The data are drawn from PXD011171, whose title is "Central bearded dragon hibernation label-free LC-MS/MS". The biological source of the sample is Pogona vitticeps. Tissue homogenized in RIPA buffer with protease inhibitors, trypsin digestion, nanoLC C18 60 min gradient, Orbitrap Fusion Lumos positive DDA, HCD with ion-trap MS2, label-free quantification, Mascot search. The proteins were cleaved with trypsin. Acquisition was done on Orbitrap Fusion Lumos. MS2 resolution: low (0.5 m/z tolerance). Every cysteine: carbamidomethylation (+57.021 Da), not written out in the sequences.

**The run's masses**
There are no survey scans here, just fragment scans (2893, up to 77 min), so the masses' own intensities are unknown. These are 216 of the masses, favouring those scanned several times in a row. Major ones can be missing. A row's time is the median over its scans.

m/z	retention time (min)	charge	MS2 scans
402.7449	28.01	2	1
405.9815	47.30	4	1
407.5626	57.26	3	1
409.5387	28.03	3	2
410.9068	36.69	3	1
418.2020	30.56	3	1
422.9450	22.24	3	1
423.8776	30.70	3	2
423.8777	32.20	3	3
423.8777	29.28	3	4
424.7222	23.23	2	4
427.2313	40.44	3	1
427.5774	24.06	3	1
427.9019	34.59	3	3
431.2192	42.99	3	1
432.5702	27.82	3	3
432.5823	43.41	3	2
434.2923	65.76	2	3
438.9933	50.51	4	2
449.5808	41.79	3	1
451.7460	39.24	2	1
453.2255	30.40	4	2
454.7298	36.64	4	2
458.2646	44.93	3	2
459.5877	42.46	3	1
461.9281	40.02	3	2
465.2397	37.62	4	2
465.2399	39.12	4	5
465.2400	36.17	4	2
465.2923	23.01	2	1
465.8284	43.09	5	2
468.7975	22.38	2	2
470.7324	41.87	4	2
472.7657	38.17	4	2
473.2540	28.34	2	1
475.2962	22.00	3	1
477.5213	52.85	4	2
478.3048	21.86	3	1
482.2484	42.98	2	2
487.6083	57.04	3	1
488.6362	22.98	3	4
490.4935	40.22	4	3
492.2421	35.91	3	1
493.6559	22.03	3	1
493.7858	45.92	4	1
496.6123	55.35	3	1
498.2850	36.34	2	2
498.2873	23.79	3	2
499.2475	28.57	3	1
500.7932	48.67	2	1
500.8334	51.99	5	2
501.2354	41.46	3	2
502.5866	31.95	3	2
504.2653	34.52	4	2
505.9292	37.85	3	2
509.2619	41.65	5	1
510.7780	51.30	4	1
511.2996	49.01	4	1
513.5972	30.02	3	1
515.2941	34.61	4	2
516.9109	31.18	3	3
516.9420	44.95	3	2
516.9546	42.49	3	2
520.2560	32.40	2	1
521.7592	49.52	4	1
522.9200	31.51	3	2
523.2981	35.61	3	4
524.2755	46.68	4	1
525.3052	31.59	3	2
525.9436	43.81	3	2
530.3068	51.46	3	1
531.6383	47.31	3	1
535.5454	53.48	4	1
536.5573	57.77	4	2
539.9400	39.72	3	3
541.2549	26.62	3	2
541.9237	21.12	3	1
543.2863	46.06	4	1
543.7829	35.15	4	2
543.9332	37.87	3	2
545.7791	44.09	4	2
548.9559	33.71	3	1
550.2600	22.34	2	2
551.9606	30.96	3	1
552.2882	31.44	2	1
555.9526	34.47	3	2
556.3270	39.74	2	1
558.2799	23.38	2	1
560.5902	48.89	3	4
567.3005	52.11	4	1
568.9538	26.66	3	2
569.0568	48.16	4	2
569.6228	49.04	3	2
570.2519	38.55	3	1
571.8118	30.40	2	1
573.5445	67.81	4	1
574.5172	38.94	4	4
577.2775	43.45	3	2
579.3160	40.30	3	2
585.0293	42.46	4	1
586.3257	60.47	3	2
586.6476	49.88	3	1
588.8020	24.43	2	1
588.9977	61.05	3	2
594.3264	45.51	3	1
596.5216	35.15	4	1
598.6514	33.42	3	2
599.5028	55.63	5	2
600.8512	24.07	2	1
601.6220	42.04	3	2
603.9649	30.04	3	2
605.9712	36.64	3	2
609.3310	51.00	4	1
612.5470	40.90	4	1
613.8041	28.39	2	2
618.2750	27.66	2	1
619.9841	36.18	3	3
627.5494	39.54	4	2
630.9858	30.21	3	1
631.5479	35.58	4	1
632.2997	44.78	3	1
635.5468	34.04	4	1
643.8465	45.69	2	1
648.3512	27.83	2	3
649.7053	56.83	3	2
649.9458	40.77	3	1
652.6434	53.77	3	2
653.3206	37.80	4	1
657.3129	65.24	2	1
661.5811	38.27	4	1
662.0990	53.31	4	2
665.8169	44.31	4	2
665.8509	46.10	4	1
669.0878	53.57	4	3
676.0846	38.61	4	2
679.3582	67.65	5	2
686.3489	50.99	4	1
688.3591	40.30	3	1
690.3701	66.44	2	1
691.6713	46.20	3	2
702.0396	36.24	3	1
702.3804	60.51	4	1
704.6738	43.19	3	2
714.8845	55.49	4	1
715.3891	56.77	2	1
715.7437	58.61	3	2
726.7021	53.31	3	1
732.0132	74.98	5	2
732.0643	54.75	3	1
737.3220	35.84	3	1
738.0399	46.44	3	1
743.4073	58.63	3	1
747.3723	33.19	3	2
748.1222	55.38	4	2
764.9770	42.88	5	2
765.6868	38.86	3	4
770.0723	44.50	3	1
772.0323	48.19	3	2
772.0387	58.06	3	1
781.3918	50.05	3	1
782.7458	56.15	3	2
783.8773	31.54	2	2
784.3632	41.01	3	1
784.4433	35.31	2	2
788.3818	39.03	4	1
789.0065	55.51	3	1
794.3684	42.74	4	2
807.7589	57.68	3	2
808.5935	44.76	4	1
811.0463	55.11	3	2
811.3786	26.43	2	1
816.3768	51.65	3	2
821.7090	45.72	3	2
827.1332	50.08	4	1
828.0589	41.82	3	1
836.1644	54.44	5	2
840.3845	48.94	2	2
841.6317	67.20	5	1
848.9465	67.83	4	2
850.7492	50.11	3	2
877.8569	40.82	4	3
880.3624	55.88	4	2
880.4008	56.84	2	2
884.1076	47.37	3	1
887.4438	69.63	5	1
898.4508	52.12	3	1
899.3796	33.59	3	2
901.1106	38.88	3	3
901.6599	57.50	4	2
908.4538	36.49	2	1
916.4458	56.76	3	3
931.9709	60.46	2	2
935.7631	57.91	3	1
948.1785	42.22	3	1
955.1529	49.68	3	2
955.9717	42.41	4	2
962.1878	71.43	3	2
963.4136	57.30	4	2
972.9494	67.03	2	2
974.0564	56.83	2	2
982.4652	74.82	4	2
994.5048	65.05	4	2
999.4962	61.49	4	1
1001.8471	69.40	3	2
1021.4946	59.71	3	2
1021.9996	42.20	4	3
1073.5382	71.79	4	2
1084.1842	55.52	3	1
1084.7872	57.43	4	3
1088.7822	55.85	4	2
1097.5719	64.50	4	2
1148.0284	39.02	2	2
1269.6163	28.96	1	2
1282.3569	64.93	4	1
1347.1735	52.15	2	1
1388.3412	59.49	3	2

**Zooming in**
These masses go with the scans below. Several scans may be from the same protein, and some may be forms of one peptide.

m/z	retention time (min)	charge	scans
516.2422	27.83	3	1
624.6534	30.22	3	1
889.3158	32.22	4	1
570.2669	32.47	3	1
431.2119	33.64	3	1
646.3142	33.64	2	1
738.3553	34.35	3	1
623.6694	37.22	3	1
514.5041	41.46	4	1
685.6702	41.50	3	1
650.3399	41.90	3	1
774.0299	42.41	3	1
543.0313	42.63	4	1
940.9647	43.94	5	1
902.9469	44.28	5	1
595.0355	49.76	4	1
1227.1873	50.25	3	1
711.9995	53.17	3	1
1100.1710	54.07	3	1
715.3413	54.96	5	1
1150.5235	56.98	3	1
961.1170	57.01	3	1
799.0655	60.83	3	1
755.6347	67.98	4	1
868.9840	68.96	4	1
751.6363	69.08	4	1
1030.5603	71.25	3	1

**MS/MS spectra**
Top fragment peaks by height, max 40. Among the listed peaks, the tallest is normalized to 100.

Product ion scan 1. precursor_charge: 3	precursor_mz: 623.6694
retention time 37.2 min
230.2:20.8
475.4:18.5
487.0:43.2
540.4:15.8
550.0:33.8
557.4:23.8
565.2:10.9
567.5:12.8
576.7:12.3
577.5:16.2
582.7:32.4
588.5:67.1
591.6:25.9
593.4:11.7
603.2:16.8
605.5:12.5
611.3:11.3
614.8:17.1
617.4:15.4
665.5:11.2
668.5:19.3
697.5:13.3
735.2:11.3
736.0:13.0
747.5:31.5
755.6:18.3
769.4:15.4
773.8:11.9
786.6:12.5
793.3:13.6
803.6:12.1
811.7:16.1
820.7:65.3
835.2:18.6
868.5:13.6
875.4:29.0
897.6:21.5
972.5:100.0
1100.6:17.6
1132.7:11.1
Fragment ions: 972.5: y11 | 820.7: y17 2+ | 487.0: y11 2+ | 747.5: y8 | 875.4: y10 | 897.6: b8 | 230.2: b2 | 475.4: y5 | 1100.6: y12 | 603.2: y6 | 769.4: b7 | 803.6: b17-H2O 2+
Interpretation: TQGLQKLQPGAGSQGATAR
Estimated probability: 90%
From: Pyrin domain-containing protein (LOC110086382, A0ABM5EIL7)

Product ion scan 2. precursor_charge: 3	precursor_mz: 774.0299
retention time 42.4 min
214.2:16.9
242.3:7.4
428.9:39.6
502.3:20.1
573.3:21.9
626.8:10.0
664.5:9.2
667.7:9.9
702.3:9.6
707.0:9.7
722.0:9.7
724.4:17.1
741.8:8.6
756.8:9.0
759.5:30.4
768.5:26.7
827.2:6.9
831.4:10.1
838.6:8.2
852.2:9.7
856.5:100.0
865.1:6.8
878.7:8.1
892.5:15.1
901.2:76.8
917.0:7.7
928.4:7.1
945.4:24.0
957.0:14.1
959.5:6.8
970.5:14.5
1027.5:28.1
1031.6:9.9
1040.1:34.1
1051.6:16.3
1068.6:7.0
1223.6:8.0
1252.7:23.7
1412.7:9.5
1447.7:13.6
Fragment ions: 856.5: y9 | 901.2: y17 2+ | 428.9: y9 2+ | 1040.1: y19 2+ | 759.5: y8 | 1027.5: y11 | 945.4: b17 2+ | 1252.7: y13 | 573.3: y6 | 502.3: y5 | 214.2: a2 | 970.5: y10 | 626.8: y13 2+ | 707.0: y14 2+ | 852.2: y16 2+ | 702.3: y7 | 1412.7: y14 | 242.3: b2 | 1068.6: b8
Interpretation: QIYDPKYCPQGNPGEAANAAR
Estimated probability: 99%
From: Calponin (CNN2, A0ABM5EL86)

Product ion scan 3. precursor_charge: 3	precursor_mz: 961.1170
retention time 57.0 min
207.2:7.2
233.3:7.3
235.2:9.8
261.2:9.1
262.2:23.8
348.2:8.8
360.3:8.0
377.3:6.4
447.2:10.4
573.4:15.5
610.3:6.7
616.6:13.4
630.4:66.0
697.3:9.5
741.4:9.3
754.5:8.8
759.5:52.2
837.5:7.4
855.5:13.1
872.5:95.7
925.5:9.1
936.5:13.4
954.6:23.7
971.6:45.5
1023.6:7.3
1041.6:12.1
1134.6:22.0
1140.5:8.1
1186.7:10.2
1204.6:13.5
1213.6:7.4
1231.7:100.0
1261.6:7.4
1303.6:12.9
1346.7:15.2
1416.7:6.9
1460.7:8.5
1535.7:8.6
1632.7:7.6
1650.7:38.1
Fragment ions: 1231.7: y11 | 872.5: y8 | 630.4: y6 | 759.5: y7 | 971.6: y9 | 1650.7: b14 | 262.2: y2 | 954.6: b8 | 1134.6: y10 | 573.4: y5 | 1346.7: y12 | 1204.6: b10 | 616.6: y11 2+ | 936.5: b8-H2O | 855.5: b7 | 1041.6: b9 | 235.2: b2 | 741.4: y7-H2O | 348.2: b3 | 754.5: b6 | 1535.7: b13 | 1460.7: y13 | 360.3: y3-NH3 | 1632.7: b14-H2O | 1213.6: y11-H2O | 837.5: b7-H2O | 1261.6: b11 | 1023.6: b9-H2O | 207.2: a2 | 377.3: y3
Interpretation: SFIYKDTVSYGCNDPYVLEGPVDSR
Estimated probability: 99%
From: Beta-2-glycoprotein 1 (APOH, A0A6J0US67)

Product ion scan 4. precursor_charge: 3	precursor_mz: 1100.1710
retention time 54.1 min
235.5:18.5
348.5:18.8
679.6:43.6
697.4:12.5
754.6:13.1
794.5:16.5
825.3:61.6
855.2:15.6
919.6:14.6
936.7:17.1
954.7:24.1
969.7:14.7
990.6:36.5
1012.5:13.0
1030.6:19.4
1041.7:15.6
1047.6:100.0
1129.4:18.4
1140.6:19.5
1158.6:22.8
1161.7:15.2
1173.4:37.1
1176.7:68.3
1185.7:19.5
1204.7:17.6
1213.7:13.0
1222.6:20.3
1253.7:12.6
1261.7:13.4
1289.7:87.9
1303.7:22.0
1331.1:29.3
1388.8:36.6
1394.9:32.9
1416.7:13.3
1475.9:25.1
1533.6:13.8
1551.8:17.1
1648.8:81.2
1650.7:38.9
Compared with scan 3, this peptide measures about 417.16 Da heavier. Shared peaks include that scan's b3, b6, b8, b9, b10, b11 and b14. Moved by the same mass: scan 3's y2 to 679.6 (y5 here), y3 to 794.5 (y6 here), y5 to 990.6 (y8 here), y6 to 1047.6 (y9 here), y7 to 1176.7 (y10 here).
Fragment ions: 1047.6: y9 | 1289.7: y11 | 1648.8: y14 | 1176.7: y10 | 825.3: y14 2+ | 679.6: y5 | 1650.7: b14 | 1173.4: y20 2+ | 1388.8: y12 | 990.6: y8 | 1394.9: y24 2+ | 954.7: b8 | 1158.6: y10-H2O | 1222.6: y21 2+ | 1030.6: y9-NH3 | 348.5: b3 | 1129.4: y19 2+ | 1204.7: b10 | 936.7: b8-H2O | 1551.8: y13 | 794.5: y6 | 1041.7: b9 | 1261.7: b11 | 754.6: b6 | 1213.7: y21-H2O 2+
Interpretation: SFIYKDTVSYGCNDPYVLEGPVDSRCEK
Estimated probability: 99%
From: Beta-2-glycoprotein 1 (APOH, A0A6J0US67)

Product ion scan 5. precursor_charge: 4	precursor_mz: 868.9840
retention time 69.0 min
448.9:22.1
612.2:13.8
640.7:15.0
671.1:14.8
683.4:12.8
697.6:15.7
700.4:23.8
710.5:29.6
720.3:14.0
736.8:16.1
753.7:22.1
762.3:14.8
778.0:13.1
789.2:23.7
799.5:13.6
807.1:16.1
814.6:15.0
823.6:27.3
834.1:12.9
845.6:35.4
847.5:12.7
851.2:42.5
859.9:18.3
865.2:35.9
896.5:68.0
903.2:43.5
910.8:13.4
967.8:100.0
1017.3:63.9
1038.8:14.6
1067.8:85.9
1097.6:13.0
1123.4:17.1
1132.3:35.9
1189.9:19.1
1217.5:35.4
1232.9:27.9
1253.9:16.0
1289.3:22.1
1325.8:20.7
Fragment ions: 967.8: y17 2+ | 1067.8: y19 2+ | 896.5: y8 | 1017.3: y18 2+ | 903.2: y16 2+ | 1132.3: y20 2+ | 1217.5: y22 2+ | 845.6: y15 2+ | 710.5: b8 | 1232.9: b24 2+ | 823.6: b9 | 700.4: y6 | 789.2: y14 2+ | 448.9: y8 2+ | 1289.3: b25 2+ | 753.7: y13 2+ | 1325.8: y24 2+ | 859.9: b25 3+ | 799.5: y7 | 683.4: y6-NH3
Interpretation: AIAKGVGIISEGNETVEDIALRLNIPVSQVNPR
Estimated probability: 99%
From: Sodium/potassium-transporting ATPase subunit alpha (ATP1A1, A0ABM5FQV5)

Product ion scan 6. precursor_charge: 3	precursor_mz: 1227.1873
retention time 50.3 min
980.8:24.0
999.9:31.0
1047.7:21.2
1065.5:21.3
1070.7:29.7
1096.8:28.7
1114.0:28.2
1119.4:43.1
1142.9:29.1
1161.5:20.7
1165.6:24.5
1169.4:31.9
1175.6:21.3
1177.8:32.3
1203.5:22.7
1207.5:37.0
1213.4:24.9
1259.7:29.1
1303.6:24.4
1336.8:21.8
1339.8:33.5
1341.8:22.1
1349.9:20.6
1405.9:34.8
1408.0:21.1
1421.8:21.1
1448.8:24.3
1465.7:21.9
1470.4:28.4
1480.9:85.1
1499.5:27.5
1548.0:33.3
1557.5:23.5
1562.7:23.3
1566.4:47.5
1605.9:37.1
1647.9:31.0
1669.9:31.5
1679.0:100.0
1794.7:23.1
Fragment ions: 1679.0: y31 2+ | 1480.9: y27 2+ | 1566.4: y29 2+ | 1119.4: y31 3+ | 1339.8: b25 2+ | 1259.7: b12 or y22-NH3 2+ | 1165.6: y9 | 1303.6: y23 2+ | 1557.5: b15 | 1794.7: y15 | 1465.7: y11 | 1175.6: y20 2+
Interpretation: YCPQGNPGEAANAARNVDGNSAHYYYYEEGVDQ
Estimated probability: 90%
From: Calponin (CNN2, A0ABM5EL86)

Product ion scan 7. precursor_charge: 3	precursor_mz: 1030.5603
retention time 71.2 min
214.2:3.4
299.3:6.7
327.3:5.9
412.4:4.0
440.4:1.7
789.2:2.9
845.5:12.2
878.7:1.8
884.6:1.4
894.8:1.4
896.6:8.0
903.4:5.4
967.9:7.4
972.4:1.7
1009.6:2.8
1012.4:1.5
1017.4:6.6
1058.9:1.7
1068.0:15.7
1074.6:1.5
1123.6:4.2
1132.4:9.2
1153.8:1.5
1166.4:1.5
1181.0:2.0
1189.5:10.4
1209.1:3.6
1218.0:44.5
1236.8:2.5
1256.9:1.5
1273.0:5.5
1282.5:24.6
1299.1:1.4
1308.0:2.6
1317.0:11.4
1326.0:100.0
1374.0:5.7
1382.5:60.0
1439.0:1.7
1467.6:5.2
Compared with scan 5, the neutral mass is about 383.25 Da lighter. Recurring here: scan 5's y14 2+, y15 2+, y16 2+, y17 2+, y18 2+, y19 2+, y20 2+ and y24 2+. Moved by the same mass: that scan's b8 to 327.3 (b4 here), b9 to 440.4 (b5 here).
Fragment ions: 1326.0: y24 2+ | 1382.5: y25 2+ | 1218.0: y22 2+ | 1282.5: y23 2+ | 1068.0: y19 2+ | 845.5: y15 2+ | 1317.0: y24-H2O 2+ | 1189.5: y21 2+ | 1132.4: y20 2+ | 896.6: y8 | 967.9: y17 2+ | 299.3: a4 | 1017.4: y18 2+ | 327.3: b4 | 903.4: y16 2+ | 1467.6: y27 2+ | 412.4: a5 | 214.2: b3 | 789.2: y14 2+ | 1009.6: y9 | 1236.8: y11 | 440.4: b5
Interpretation: GVGIISEGNETVEDIALRLNIPVSQVNPR
Estimated probability: 99%
From: Sodium/potassium-transporting ATPase subunit alpha (ATP1A1, A0ABM5FQV5)

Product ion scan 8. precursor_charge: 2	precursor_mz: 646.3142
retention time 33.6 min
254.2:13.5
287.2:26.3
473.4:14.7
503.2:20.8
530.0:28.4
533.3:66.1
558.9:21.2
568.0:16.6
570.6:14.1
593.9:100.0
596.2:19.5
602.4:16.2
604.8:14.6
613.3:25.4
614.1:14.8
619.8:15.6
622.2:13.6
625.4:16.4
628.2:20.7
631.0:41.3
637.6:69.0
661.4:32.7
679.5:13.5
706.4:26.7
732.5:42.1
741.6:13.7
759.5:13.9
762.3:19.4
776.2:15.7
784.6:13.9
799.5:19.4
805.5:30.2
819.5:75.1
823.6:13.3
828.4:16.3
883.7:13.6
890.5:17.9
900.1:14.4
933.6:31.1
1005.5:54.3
Fragment ions: 819.5: y7 | 637.6: precursor-H2O 2+ | 533.3: y4 | 1005.5: y8 | 732.5: y6 | 661.4: y5 | 287.2: b3 | 613.3: b6-H2O | 503.2: y8 2+ | 828.4: a8 | 759.5: b7
Interpretation: TGQWSAKPTCR
Estimated probability: 99%
From: Beta-2-glycoprotein 1 (APOH, A0A6J0US67)

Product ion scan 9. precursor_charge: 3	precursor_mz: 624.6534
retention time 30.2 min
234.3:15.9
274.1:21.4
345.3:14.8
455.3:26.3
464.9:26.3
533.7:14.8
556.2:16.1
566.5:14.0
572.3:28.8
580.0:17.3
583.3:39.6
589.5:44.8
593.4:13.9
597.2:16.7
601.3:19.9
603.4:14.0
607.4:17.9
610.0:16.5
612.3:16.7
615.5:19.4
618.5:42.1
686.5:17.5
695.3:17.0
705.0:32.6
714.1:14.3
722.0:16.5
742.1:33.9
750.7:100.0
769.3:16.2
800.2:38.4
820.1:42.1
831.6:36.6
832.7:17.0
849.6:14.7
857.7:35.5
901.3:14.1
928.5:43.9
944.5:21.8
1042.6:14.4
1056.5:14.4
Fragment ions: 750.7: y15 2+ | 589.5: b13-H2O 2+ | 928.5: y9 | 820.1: b17 2+ | 800.2: y16 2+ | 831.6: y8 | 857.7: y17 2+ | 572.3: y5-H2O or y17 3+ | 464.9: y9 2+ | 944.5: b10 | 274.1: b3 | 601.3: y18 3+ | 686.5: y13 2+ | 832.7: y8 13C | 597.2: b7-H2O | 722.0: y14 2+ | 234.3: y2 | 345.3: a4 | 1042.6: y10 | 901.3: y18 2+
Interpretation: ASDVGANSKNPPGSKLDSK
Estimated probability: 99%
From: Myosin light chain kinase, smooth muscle (MYLK, A0ABM5F760)

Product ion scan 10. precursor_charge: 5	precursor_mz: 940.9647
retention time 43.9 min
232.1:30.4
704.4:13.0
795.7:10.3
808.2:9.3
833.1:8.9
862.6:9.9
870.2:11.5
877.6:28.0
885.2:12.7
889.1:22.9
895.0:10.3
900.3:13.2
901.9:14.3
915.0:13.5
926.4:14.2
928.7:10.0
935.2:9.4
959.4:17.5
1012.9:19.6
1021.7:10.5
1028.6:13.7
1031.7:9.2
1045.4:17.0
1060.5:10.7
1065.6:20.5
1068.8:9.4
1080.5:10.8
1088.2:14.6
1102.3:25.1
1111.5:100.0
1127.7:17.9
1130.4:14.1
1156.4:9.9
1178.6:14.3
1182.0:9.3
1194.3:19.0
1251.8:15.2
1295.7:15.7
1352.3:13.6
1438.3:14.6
Fragment ions: 232.1: y2 or a2 | 877.6: y15 2+ | 1194.3: y20 2+ | 959.4: y25 3+ | 1251.8: y21 2+ | 1438.3: y25 2+ | 901.9: y23 3+ | 1352.3: y23 2+ | 1021.7: y17 2+ | 1156.4: y10
Interpretation: CVPGRWQCDYDNDCGDNSDEESCKPRPCSESEFSCANGR
Estimated probability: 60%
Next best: something unlisted 40%
From: Prolow-density lipoprotein receptor-related protein 1 isoform X1 (LRP1, A0A6J0SDP0), if the peptide is right

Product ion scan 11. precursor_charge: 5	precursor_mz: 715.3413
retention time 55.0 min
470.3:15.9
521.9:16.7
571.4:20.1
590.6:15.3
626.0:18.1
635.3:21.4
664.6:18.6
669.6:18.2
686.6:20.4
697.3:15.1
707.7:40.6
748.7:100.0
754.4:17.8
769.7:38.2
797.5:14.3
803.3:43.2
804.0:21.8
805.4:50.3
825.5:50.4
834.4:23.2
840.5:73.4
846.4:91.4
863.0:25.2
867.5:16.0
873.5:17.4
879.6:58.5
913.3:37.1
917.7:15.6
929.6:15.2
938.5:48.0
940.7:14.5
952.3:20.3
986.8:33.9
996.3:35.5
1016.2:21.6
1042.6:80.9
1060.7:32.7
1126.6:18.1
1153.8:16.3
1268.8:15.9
Fragment ions: 846.4: y22 3+ | 825.5: b9 | 805.4: y7 | 938.5: b10 | 803.3: y21 3+ | 707.7: y19 3+ | 769.7: y20 3+ | 996.3: y18 2+ | 1060.7: y19 2+ | 1016.2: y27 3+ | 571.4: y5 | 664.6: y18 3+ | 1126.6: y10 | 754.4: b8 | 1153.8: y20 2+ | 470.3: y4 | 1268.8: y22 2+ | 940.7: y25 3+
Interpretation: KSPGGTPEALVETWESGHRQSPDGTYSFTSHAR
Estimated probability: 90%
From: Tapasin isoform X1 (TAPBP, A0ABM5FEF6)

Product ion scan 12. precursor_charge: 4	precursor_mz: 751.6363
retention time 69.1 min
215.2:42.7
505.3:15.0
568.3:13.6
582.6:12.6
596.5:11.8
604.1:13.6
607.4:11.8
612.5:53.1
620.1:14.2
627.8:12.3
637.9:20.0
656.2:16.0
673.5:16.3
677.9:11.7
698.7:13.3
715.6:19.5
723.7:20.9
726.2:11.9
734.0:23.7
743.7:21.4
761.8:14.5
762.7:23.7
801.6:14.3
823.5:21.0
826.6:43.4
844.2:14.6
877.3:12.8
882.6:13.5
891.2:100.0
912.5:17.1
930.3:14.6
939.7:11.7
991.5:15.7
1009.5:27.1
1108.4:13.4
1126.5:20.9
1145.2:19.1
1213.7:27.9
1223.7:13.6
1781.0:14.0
Fragment ions: 891.2: b14 2+ | 612.5: y10 2+ | 826.6: b13 2+ | 215.2: y2 | 1213.7: b9 | 1126.5: y9 | 715.6: y5 | 1145.2: b19 2+ | 673.5: b5 | 656.2: b10 2+ | 761.8: b12 2+ | 801.6: b6 | 1781.0: b14 | 1223.7: y10 | 607.4: b9 2+ | 939.7: b15 2+
Interpretation: KMVQWKPWEPLVEEPPADQWKWPV
Estimated probability: 90%
From: NADH dehydrogenase [ubiquinone] 1 alpha subcomplex subunit 5 (NDUFA5, A0A6J0UHS9)

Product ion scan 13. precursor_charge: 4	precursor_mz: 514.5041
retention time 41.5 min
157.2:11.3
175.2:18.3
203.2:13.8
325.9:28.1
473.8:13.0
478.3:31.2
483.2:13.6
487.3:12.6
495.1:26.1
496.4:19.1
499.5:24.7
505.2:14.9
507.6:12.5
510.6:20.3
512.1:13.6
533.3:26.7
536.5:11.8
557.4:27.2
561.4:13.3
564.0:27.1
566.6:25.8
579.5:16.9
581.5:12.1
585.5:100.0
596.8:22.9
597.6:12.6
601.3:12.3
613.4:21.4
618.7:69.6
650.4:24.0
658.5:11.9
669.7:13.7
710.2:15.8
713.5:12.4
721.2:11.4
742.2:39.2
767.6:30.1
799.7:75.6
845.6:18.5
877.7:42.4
Fragment ions: 585.5: y15 3+ | 799.7: y13 2+ | 618.7: y16 3+ | 877.7: y15 2+ | 742.2: y12 2+ | 325.9: y5 2+ | 495.1: y12 3+ | 566.6: y14 3+ | 650.4: y5 | 613.4: y9 2+ | 175.2: y1 | 203.2: b2 | 561.4: b11 2+ | 713.5: y11 2+ | 157.2: y1-H2O
Interpretation: TTVGVDGSLYKM(ox)HPQYSR
Estimated probability: 99%
From: hexokinase (LOC110086784, A0A6J0UWE8)

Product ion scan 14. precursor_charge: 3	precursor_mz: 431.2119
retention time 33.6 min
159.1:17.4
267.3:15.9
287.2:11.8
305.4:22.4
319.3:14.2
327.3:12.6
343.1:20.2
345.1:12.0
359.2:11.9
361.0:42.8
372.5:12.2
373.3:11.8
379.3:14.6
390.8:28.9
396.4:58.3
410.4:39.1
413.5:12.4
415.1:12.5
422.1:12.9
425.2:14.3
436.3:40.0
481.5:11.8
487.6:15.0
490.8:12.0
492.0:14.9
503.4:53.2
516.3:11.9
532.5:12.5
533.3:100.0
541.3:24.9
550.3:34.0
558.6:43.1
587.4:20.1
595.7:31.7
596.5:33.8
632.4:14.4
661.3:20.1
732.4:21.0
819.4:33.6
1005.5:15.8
The same neutral mass as scan 8, in a different charge state and at about the same time. Recurring here: that scan's b3, y4, y5, y6, y7, y8 and y8 2+.
Fragment ions: 533.3: y4 | 503.4: y8 2+ | 436.3: y3 | 410.4: y7 2+ | 550.3: b10-H2O 2+ | 819.4: y7 | 595.7: y10 2+ | 732.4: y6 | 661.3: y5 | 267.3: y4 2+ | 1005.5: y8 | 425.2: precursor-H2O 3+ | 516.3: y4-NH3 | 287.2: b3
Interpretation: TGQWSAKPTCR
Estimated probability: 99%
From: Beta-2-glycoprotein 1 (APOH, A0A6J0US67)

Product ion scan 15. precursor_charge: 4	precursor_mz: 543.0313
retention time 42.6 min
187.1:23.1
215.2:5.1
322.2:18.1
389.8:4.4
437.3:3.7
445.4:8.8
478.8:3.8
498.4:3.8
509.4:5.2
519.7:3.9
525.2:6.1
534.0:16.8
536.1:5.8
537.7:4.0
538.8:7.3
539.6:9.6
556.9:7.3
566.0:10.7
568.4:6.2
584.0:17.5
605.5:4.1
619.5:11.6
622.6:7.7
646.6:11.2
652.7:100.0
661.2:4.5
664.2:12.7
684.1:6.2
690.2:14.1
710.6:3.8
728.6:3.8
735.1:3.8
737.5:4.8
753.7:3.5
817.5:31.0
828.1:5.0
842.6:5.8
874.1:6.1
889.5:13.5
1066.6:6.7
Fragment ions: 652.7: y16 3+ | 817.5: b14 2+ | 187.1: a2 | 322.2: y2 | 690.2: y17 3+ | 889.5: y7 | 664.2: y5 | 646.6: y16-H2O 3+ or y16-NH3 3+ | 445.4: y7 2+ | 536.1: y4 | 215.2: b2 | 605.5: b10 2+ | 437.3: y3 | 753.7: b13 2+
Interpretation: TLSEEERKVHAPQQVDFR
Estimated probability: 95%
From: Myosin light chain kinase, smooth muscle (MYLK, A0ABM5F760)

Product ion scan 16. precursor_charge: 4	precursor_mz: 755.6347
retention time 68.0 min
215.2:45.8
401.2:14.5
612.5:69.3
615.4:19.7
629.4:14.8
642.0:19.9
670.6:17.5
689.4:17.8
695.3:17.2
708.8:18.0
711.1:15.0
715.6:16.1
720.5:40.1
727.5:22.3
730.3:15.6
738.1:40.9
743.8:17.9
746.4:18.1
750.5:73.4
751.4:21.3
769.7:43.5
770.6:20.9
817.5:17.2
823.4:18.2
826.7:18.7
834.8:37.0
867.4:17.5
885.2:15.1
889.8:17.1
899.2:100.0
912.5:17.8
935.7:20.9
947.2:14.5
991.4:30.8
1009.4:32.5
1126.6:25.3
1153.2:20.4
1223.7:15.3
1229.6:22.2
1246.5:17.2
Against scan 12, this peptide measures about 15.99 Da heavier. Shared peaks include scan 12's y2, y5, y9, y10 and y10 2+. Moved by the same mass, divided by the ion's charge: that scan's b5 to 689.4, b6 to 817.5, b9 to 1229.6, b9 2+ to 615.4, b12 2+ to 769.7.
Fragment ions: 899.2: b14 2+ | 612.5: y10 2+ | 215.2: y2 | 769.7: b12 2+ | 720.5: b11 2+ | 834.8: b13 2+ | 1126.6: y9 | 1229.6: b9 | 1153.2: b19 2+ | 615.4: b9 2+ | 689.4: b5 | 817.5: b6 | 1246.5: b20 2+ | 715.6: y5 | 1223.7: y10 | 401.2: y3
Interpretation: KM(ox)VQWKPWEPLVEEPPADQWKWPV
Estimated probability: 98%
From: NADH dehydrogenase [ubiquinone] 1 alpha subcomplex subunit 5 (NDUFA5, A0A6J0UHS9)

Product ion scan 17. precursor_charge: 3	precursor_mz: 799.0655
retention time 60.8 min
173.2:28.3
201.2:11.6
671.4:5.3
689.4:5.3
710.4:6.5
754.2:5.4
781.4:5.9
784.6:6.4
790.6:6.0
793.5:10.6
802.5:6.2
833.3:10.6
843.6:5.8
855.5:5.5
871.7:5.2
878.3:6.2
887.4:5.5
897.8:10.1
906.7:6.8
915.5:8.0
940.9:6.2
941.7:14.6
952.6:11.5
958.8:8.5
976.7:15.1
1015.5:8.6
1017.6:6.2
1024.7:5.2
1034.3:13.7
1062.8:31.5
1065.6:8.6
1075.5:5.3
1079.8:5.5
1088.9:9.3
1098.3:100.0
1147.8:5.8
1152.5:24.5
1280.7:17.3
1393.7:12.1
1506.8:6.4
Fragment ions: 1098.3: y21 2+ | 1062.8: y20 2+ | 173.2: a2 | 1152.5: y10 | 1280.7: y11 | 976.7: y18 2+ | 1034.3: y19 2+ | 1393.7: y12 | 201.2: b2 | 952.6: y8 | 833.3: y15 2+ | 793.5: precursor-H2O 3+ | 897.8: y16 2+ | 1065.6: y9 | 710.4: y6 | 1506.8: y13 | 940.9: y17 2+ | 1147.8: y22 2+ | 843.6: b17 2+ | 754.2: y13 2+ | 1075.5: b21 2+
Interpretation: TVAGDASESALLKSIELCCGSVK
Estimated probability: 99%
From: Sodium/potassium-transporting ATPase subunit alpha (ATP1A1, A0ABM5FQV5)

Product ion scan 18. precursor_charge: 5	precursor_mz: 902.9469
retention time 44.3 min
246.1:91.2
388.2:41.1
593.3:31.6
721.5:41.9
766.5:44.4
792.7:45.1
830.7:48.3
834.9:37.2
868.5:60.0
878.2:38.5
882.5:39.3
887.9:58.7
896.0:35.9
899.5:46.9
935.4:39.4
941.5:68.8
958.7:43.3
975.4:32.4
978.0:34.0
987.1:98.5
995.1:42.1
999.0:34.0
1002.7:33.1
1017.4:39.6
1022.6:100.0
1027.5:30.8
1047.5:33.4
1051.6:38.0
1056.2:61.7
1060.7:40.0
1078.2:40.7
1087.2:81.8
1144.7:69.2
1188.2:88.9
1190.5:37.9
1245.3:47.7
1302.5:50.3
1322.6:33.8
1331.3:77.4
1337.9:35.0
Fragment ions: 246.1: a2 | 1188.2: y21 2+ | 1087.2: y19 2+ | 1331.3: y24 2+ | 1144.7: y20 2+ | 1056.2: y28 3+ | 868.5: y7 | 887.9: y24 3+ | 1302.5: y23 2+ | 830.7: y22 3+ | 1245.3: y22 2+ | 899.5: precursor-H2O 5+ | 792.7: y21 3+ | 766.5: y13 2+ | 958.7: y16 2+ | 721.5: y6 | 388.2: b3 | 1337.9: y34 3+ | 593.3: y5
Interpretation: CININWRCDNDNDCGDNSDEAGCSHSCSSNQFKCNSGR
Estimated probability: 99%
From: Prolow-density lipoprotein receptor-related protein 1 isoform X1 (LRP1, A0A6J0SDP0)

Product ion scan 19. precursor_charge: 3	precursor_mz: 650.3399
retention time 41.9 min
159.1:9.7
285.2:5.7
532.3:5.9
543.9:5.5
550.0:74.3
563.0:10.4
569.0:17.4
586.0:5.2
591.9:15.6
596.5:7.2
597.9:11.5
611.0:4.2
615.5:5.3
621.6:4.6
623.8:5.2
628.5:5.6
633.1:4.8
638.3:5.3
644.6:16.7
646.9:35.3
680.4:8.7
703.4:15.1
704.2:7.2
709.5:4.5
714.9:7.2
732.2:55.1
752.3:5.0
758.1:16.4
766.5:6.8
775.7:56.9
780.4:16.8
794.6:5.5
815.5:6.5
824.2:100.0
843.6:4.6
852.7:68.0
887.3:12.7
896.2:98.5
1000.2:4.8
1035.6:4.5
Fragment ions: 824.2: y16 2+ | 896.2: y18 2+ | 550.0: y16 3+ | 852.7: y17 2+ | 775.7: y15 2+ | 732.2: y14 2+ | 646.9: y12 2+ | 569.0: y17 3+ | 644.6: precursor-H2O 3+ | 591.9: y18-H2O 3+ | 703.4: y13 2+ | 597.9: y18 3+ | 159.1: b2 | 596.5: y11 2+ | 766.5: y15-H2O 2+ | 532.3: y10 2+ | 285.2: b4-H2O | 843.6: y17-H2O 2+ | 709.5: y7
Interpretation: SASGPSGITQVRVSSVSSSR
Estimated probability: 99%
From: Keratin, type II cytoskeletal cochleal-like (LOC110070020, A0A6J0SEM9) (or a close relative)

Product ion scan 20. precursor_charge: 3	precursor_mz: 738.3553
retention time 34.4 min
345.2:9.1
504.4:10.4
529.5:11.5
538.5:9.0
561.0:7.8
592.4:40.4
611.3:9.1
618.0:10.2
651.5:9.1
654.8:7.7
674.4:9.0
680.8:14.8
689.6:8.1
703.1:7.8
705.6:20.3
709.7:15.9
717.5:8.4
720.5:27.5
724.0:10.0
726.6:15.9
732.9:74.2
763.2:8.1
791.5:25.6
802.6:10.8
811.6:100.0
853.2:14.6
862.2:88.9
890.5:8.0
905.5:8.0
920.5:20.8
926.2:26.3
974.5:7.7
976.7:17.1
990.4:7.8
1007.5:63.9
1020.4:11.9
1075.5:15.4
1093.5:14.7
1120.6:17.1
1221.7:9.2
Fragment ions: 811.6: b16 2+ or y15 2+ | 862.2: y16 2+ | 1007.5: y9 | 592.4: b6 or y5 | 720.5: y6 | 926.2: y17 2+ | 791.5: y7 | 920.5: y8 | 705.6: y13 2+ | 976.7: y18 2+ or b19 2+ | 1120.6: y10 | 709.7: y20 3+ | 1075.5: b11-H2O | 680.8: y19 3+ or b20 3+ | 1093.5: b11 | 1020.4: y19 2+ or b20 2+ | 802.6: b16-H2O 2+ or y15-H2O 2+ | 504.4: y9 2+ | 618.0: y17 3+ | 1221.7: y11 | 611.3: y11 2+ | 651.5: y18 3+ or b19 3+ | 345.2: b4-H2O or b7 2+ | 538.5: b11-H2O 2+ | 763.2: y14 2+ | 905.5: b9 | 703.1: b14-H2O 2+ | 990.4: y9-NH3 | 561.0: y10 2+ | 654.8: y12 2+ | 974.5: b10-H2O
Interpretation: SSSTKTPDTSTISEAKNESSR
Estimated probability: 99%
From: Myosin light chain kinase, smooth muscle (MYLK, A0ABM5F760)

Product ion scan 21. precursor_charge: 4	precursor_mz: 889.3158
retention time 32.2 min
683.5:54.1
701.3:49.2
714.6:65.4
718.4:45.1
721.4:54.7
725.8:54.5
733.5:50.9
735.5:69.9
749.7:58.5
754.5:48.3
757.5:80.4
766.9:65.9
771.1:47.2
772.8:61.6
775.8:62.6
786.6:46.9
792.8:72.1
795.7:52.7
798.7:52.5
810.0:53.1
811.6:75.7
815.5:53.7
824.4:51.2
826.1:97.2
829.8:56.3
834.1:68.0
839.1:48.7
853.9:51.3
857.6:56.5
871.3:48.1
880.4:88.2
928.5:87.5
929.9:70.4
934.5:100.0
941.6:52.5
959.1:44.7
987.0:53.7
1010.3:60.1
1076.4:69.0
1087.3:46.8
Fragment ions: 721.4: y6 | 987.0: y17 2+ | 1087.3: y19 2+
Interpretation: CDNDNDCGDNSDEAGCSHSCSSNQFKCNSGR
Estimated probability: 60%
Next best: something unlisted 40%
From: Prolow-density lipoprotein receptor-related protein 1 isoform X1 (LRP1, A0A6J0SDP0), if the peptide is right

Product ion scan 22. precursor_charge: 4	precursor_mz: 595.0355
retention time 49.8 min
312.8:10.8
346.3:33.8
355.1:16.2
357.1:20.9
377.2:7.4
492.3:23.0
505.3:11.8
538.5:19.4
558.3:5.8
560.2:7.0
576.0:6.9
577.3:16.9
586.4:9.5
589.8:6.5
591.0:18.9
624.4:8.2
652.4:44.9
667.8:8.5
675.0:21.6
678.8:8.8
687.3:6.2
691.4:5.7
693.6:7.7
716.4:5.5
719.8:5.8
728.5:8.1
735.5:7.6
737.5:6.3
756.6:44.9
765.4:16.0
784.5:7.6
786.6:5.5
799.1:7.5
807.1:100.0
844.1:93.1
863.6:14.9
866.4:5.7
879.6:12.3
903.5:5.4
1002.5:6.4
Fragment ions: 807.1: y13 2+ | 844.1: b14 2+ | 652.4: b6 | 756.6: y12 2+ | 346.3: y6 2+ | 492.3: y4 | 675.0: y11 2+ | 538.5: y13 3+ | 591.0: precursor-H2O 4+ | 765.4: b7 | 863.6: y14 2+ | 879.6: b15 2+ | 505.3: b5 | 667.8: b17 3+ | 624.4: a6 | 377.2: y3 | 737.5: a7 | 691.4: y6 | 866.4: b8 | 786.6: b13 2+
Interpretation: SRGFGFITYCRPEDAKDAMR
Estimated probability: 99%
From: Cold-inducible RNA-binding protein-like (LOC110081132, A0A6J0U042)

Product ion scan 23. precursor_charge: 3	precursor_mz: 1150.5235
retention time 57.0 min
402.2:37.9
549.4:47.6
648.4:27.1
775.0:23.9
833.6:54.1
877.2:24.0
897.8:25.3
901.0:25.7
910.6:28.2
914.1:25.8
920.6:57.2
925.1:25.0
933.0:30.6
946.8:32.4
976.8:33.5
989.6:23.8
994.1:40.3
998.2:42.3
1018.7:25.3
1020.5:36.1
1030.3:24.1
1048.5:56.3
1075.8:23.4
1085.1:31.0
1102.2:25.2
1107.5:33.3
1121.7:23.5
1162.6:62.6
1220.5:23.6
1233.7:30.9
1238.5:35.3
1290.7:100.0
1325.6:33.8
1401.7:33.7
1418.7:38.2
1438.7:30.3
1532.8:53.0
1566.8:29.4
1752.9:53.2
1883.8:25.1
Fragment ions: 1290.7: y13 | 1162.6: y11 | 920.6: y9 | 1048.5: y10 | 833.6: y8 | 1752.9: y17 | 1532.8: y15 | 549.4: y5 | 1418.7: y14 | 402.2: y4 | 1020.5: b9 | 1238.5: b11 | 1325.6: b12 | 1401.7: b26 2+ | 1107.5: b10 | 1233.7: y12 | 1438.7: b13 | 1566.8: b14 | 648.4: y6 | 1883.8: y18 | 877.2: y17 2+ | 775.0: b14-H2O 2+ | 1220.5: b11-H2O
Interpretation: LGTEKCDDTSMSLQMGYNQGANQSGQVFGLGR
Estimated probability: 99%
From: Calponin (CNN2, A0ABM5EL86)

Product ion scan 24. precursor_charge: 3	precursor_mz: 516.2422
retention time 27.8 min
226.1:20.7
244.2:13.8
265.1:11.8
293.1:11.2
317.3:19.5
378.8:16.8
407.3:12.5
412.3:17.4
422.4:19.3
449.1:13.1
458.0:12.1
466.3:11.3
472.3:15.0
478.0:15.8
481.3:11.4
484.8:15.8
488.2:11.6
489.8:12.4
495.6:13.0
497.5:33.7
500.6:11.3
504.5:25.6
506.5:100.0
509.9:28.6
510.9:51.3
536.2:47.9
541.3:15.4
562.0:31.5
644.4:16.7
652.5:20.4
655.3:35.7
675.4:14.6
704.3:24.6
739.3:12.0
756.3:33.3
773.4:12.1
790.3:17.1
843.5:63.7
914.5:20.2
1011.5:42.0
Fragment ions: 506.5: y10 2+ | 843.5: y8 | 536.2: b4 | 1011.5: y10 | 655.3: y6 | 756.3: y7 | 562.0: y11-H2O 2+ | 704.3: b6 | 226.1: b2-H2O | 652.5: y12 2+ | 914.5: y9 | 317.3: b5 2+ | 422.4: y8 2+ | 412.3: y4 | 378.8: y7 2+ | 478.0: y13 3+ | 541.3: y5 | 244.2: b2 | 407.3: b3 | 458.0: y9 2+ | 739.3: y7-NH3
Interpretation: DKYEPASTNEHGAK
Estimated probability: 99%
From: Sodium/potassium-transporting ATPase subunit alpha (ATP1A1, A0ABM5FQV5)

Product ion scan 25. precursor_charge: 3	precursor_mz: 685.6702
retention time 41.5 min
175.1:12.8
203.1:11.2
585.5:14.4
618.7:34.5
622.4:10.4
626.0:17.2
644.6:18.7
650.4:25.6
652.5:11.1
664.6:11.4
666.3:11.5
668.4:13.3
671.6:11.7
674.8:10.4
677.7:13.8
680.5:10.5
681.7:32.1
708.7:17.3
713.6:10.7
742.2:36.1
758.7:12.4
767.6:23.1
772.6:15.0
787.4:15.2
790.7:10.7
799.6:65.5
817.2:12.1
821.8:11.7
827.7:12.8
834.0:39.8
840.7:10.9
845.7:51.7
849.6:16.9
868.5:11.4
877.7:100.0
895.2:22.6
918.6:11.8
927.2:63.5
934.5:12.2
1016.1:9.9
The same neutral mass as scan 13, at another charge and at about the same time. Shared peaks include scan 13's y1, y5, y11 2+, y12 2+, y13 2+, y15 2+, y15 3+ and y16 3+.
Fragment ions: 877.7: y15 2+ | 799.6: y13 2+ | 927.2: y16 2+ | 742.2: y12 2+ | 618.7: y16 3+ | 650.4: y5 | 626.0: b12-H2O 2+ | 787.4: y6 | 585.5: y15 3+ | 175.1: y1 | 934.5: y7 | 868.5: y15-H2O 2+ | 203.1: b2 | 713.6: y11 2+
Interpretation: TTVGVDGSLYKM(ox)HPQYSR
Estimated probability: 99%
From: hexokinase (LOC110086784, A0A6J0UWE8)

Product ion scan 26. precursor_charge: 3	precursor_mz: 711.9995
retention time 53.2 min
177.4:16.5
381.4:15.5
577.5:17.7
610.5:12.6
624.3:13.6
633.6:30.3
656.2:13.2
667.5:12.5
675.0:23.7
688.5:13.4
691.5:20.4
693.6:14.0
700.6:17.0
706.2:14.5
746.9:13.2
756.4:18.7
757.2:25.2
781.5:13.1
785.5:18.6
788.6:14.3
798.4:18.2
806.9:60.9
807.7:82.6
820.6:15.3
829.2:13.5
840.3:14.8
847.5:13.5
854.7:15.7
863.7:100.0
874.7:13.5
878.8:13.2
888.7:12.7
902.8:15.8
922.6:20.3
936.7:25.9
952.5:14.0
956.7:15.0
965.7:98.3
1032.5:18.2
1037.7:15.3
Relative to scan 22, this peptide measures about 243.14 Da lighter. Recurring here: that scan's y6, y11 2+, y12 2+, y13 2+ and y14 2+.
Fragment ions: 863.7: y14 2+ | 965.7: y16 2+ | 806.9: y13 2+ | 675.0: y11 2+ | 691.5: y6 | 756.4: y12 2+ | 1032.5: y9 | 956.7: y16-H2O 2+ | 706.2: precursor-H2O 3+ | 610.5: b16 3+
Interpretation: GFGFITYCRPEDAKDAMR
Estimated probability: 90%
From: Cold-inducible RNA-binding protein-like (LOC110081132, A0A6J0U042)

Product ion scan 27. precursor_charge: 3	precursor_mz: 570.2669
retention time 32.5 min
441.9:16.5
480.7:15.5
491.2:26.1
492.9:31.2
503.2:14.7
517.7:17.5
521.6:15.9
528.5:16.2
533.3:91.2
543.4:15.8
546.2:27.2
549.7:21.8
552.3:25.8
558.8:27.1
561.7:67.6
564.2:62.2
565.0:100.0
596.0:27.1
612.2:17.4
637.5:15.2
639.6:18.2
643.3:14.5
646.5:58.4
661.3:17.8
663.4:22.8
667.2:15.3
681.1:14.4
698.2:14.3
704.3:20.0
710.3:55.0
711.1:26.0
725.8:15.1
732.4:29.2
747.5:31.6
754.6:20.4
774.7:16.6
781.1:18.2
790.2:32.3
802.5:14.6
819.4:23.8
Relative to scan 14, the neutral mass is about 417.16 Da heavier. Recurring here: that scan's y4, y5, y6, y7, y8 2+ and y10 2+. Moved by the same mass: scan 14's b3 to 704.3 (b6 here).
Fragment ions: 533.3: y4 | 646.5: y11 2+ | 710.3: y12 2+ | 732.4: y6 | 596.0: y10 2+ | 491.2: a4 | 819.4: y7 | 704.3: b6 | 661.3: y5 | 637.5: b11 2+ or y11-H2O 2+ | 503.2: y8 2+
Interpretation: CEKTGQWSAKPTCR
Estimated probability: 99%
From: Beta-2-glycoprotein 1 (APOH, A0A6J0US67)

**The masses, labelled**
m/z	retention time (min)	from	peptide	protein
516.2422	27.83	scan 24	DKYEPASTNEHGAK	ATP1A1
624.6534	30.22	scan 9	ASDVGANSKNPPGSKLDSK	MYLK
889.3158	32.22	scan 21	CDNDNDCGDNSDEAGCSHSCSSNQFKCNSGR (uncertain)	LRP1, if the peptide is right
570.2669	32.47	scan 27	CEKTGQWSAKPTCR	APOH
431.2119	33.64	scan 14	TGQWSAKPTCR	APOH
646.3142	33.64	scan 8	TGQWSAKPTCR	APOH
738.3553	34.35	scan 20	SSSTKTPDTSTISEAKNESSR	MYLK
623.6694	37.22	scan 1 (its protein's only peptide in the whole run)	TQGLQKLQPGAGSQGATAR	Pyrin domain-containing protein (A0ABM5EIL7) (rests on one peptide)
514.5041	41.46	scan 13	TTVGVDGSLYKM(ox)HPQYSR	hexokinase (A0A6J0UWE8)
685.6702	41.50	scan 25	TTVGVDGSLYKM(ox)HPQYSR	hexokinase (A0A6J0UWE8)
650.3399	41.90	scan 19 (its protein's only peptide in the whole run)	SASGPSGITQVRVSSVSSSR	Keratin, type II cytoskeletal cochleal-like (A0A6J0SEM9) (or a close relative) (rests on one peptide)
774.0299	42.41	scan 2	QIYDPKYCPQGNPGEAANAAR	CNN2
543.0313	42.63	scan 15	TLSEEERKVHAPQQVDFR	MYLK
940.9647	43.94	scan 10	CVPGRWQCDYDNDCGDNSDEESCKPRPCSESEFSCANGR (uncertain)	LRP1, if the peptide is right
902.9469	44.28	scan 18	CININWRCDNDNDCGDNSDEAGCSHSCSSNQFKCNSGR	LRP1
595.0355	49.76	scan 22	SRGFGFITYCRPEDAKDAMR	Cold-inducible RNA-binding protein-like (A0A6J0U042)
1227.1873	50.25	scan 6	YCPQGNPGEAANAARNVDGNSAHYYYYEEGVDQ	CNN2
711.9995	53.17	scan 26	GFGFITYCRPEDAKDAMR	Cold-inducible RNA-binding protein-like (A0A6J0U042)
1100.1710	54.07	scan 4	SFIYKDTVSYGCNDPYVLEGPVDSRCEK	APOH
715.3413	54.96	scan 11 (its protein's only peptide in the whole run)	KSPGGTPEALVETWESGHRQSPDGTYSFTSHAR	TAPBP (rests on one peptide)
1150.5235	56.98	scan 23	LGTEKCDDTSMSLQMGYNQGANQSGQVFGLGR	CNN2
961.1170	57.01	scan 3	SFIYKDTVSYGCNDPYVLEGPVDSR	APOH
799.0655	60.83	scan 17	TVAGDASESALLKSIELCCGSVK	ATP1A1
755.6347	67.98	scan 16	KM(ox)VQWKPWEPLVEEPPADQWKWPV	NDUFA5
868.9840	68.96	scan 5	AIAKGVGIISEGNETVEDIALRLNIPVSQVNPR	ATP1A1
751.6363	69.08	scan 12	KMVQWKPWEPLVEEPPADQWKWPV	NDUFA5
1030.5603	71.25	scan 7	GVGIISEGNETVEDIALRLNIPVSQVNPR	ATP1A1

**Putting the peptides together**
- Scans 2, 6 and 23: 3 peptides of Calponin (CNN2, A0ABM5EL86). These scans cover residues 240-310 of its 310 residues.
- Scans 3, 4, 8, 14 and 27: 4 peptides of Beta-2-glycoprotein 1 (APOH, A0A6J0US67). These scans cover residues 223-261 of its 350 residues.
- Scans 5, 7, 17 and 24: 4 peptides of Sodium/potassium-transporting ATPase subunit alpha (ATP1A1, A0ABM5FQV5). These scans cover residues 8-21, 445-467 and 625-657 of its 1022 residues.
- Scans 9, 15 and 20: 3 peptides of Myosin light chain kinase, smooth muscle (MYLK, A0ABM5F760). These scans cover residues 964-981 and 1047-1086 of its 1993 residues.
- Scans 22 and 26: 2 peptides of Cold-inducible RNA-binding protein-like (LOC110081132, A0A6J0U042). These scans cover residues 46-65 of its 148 residues.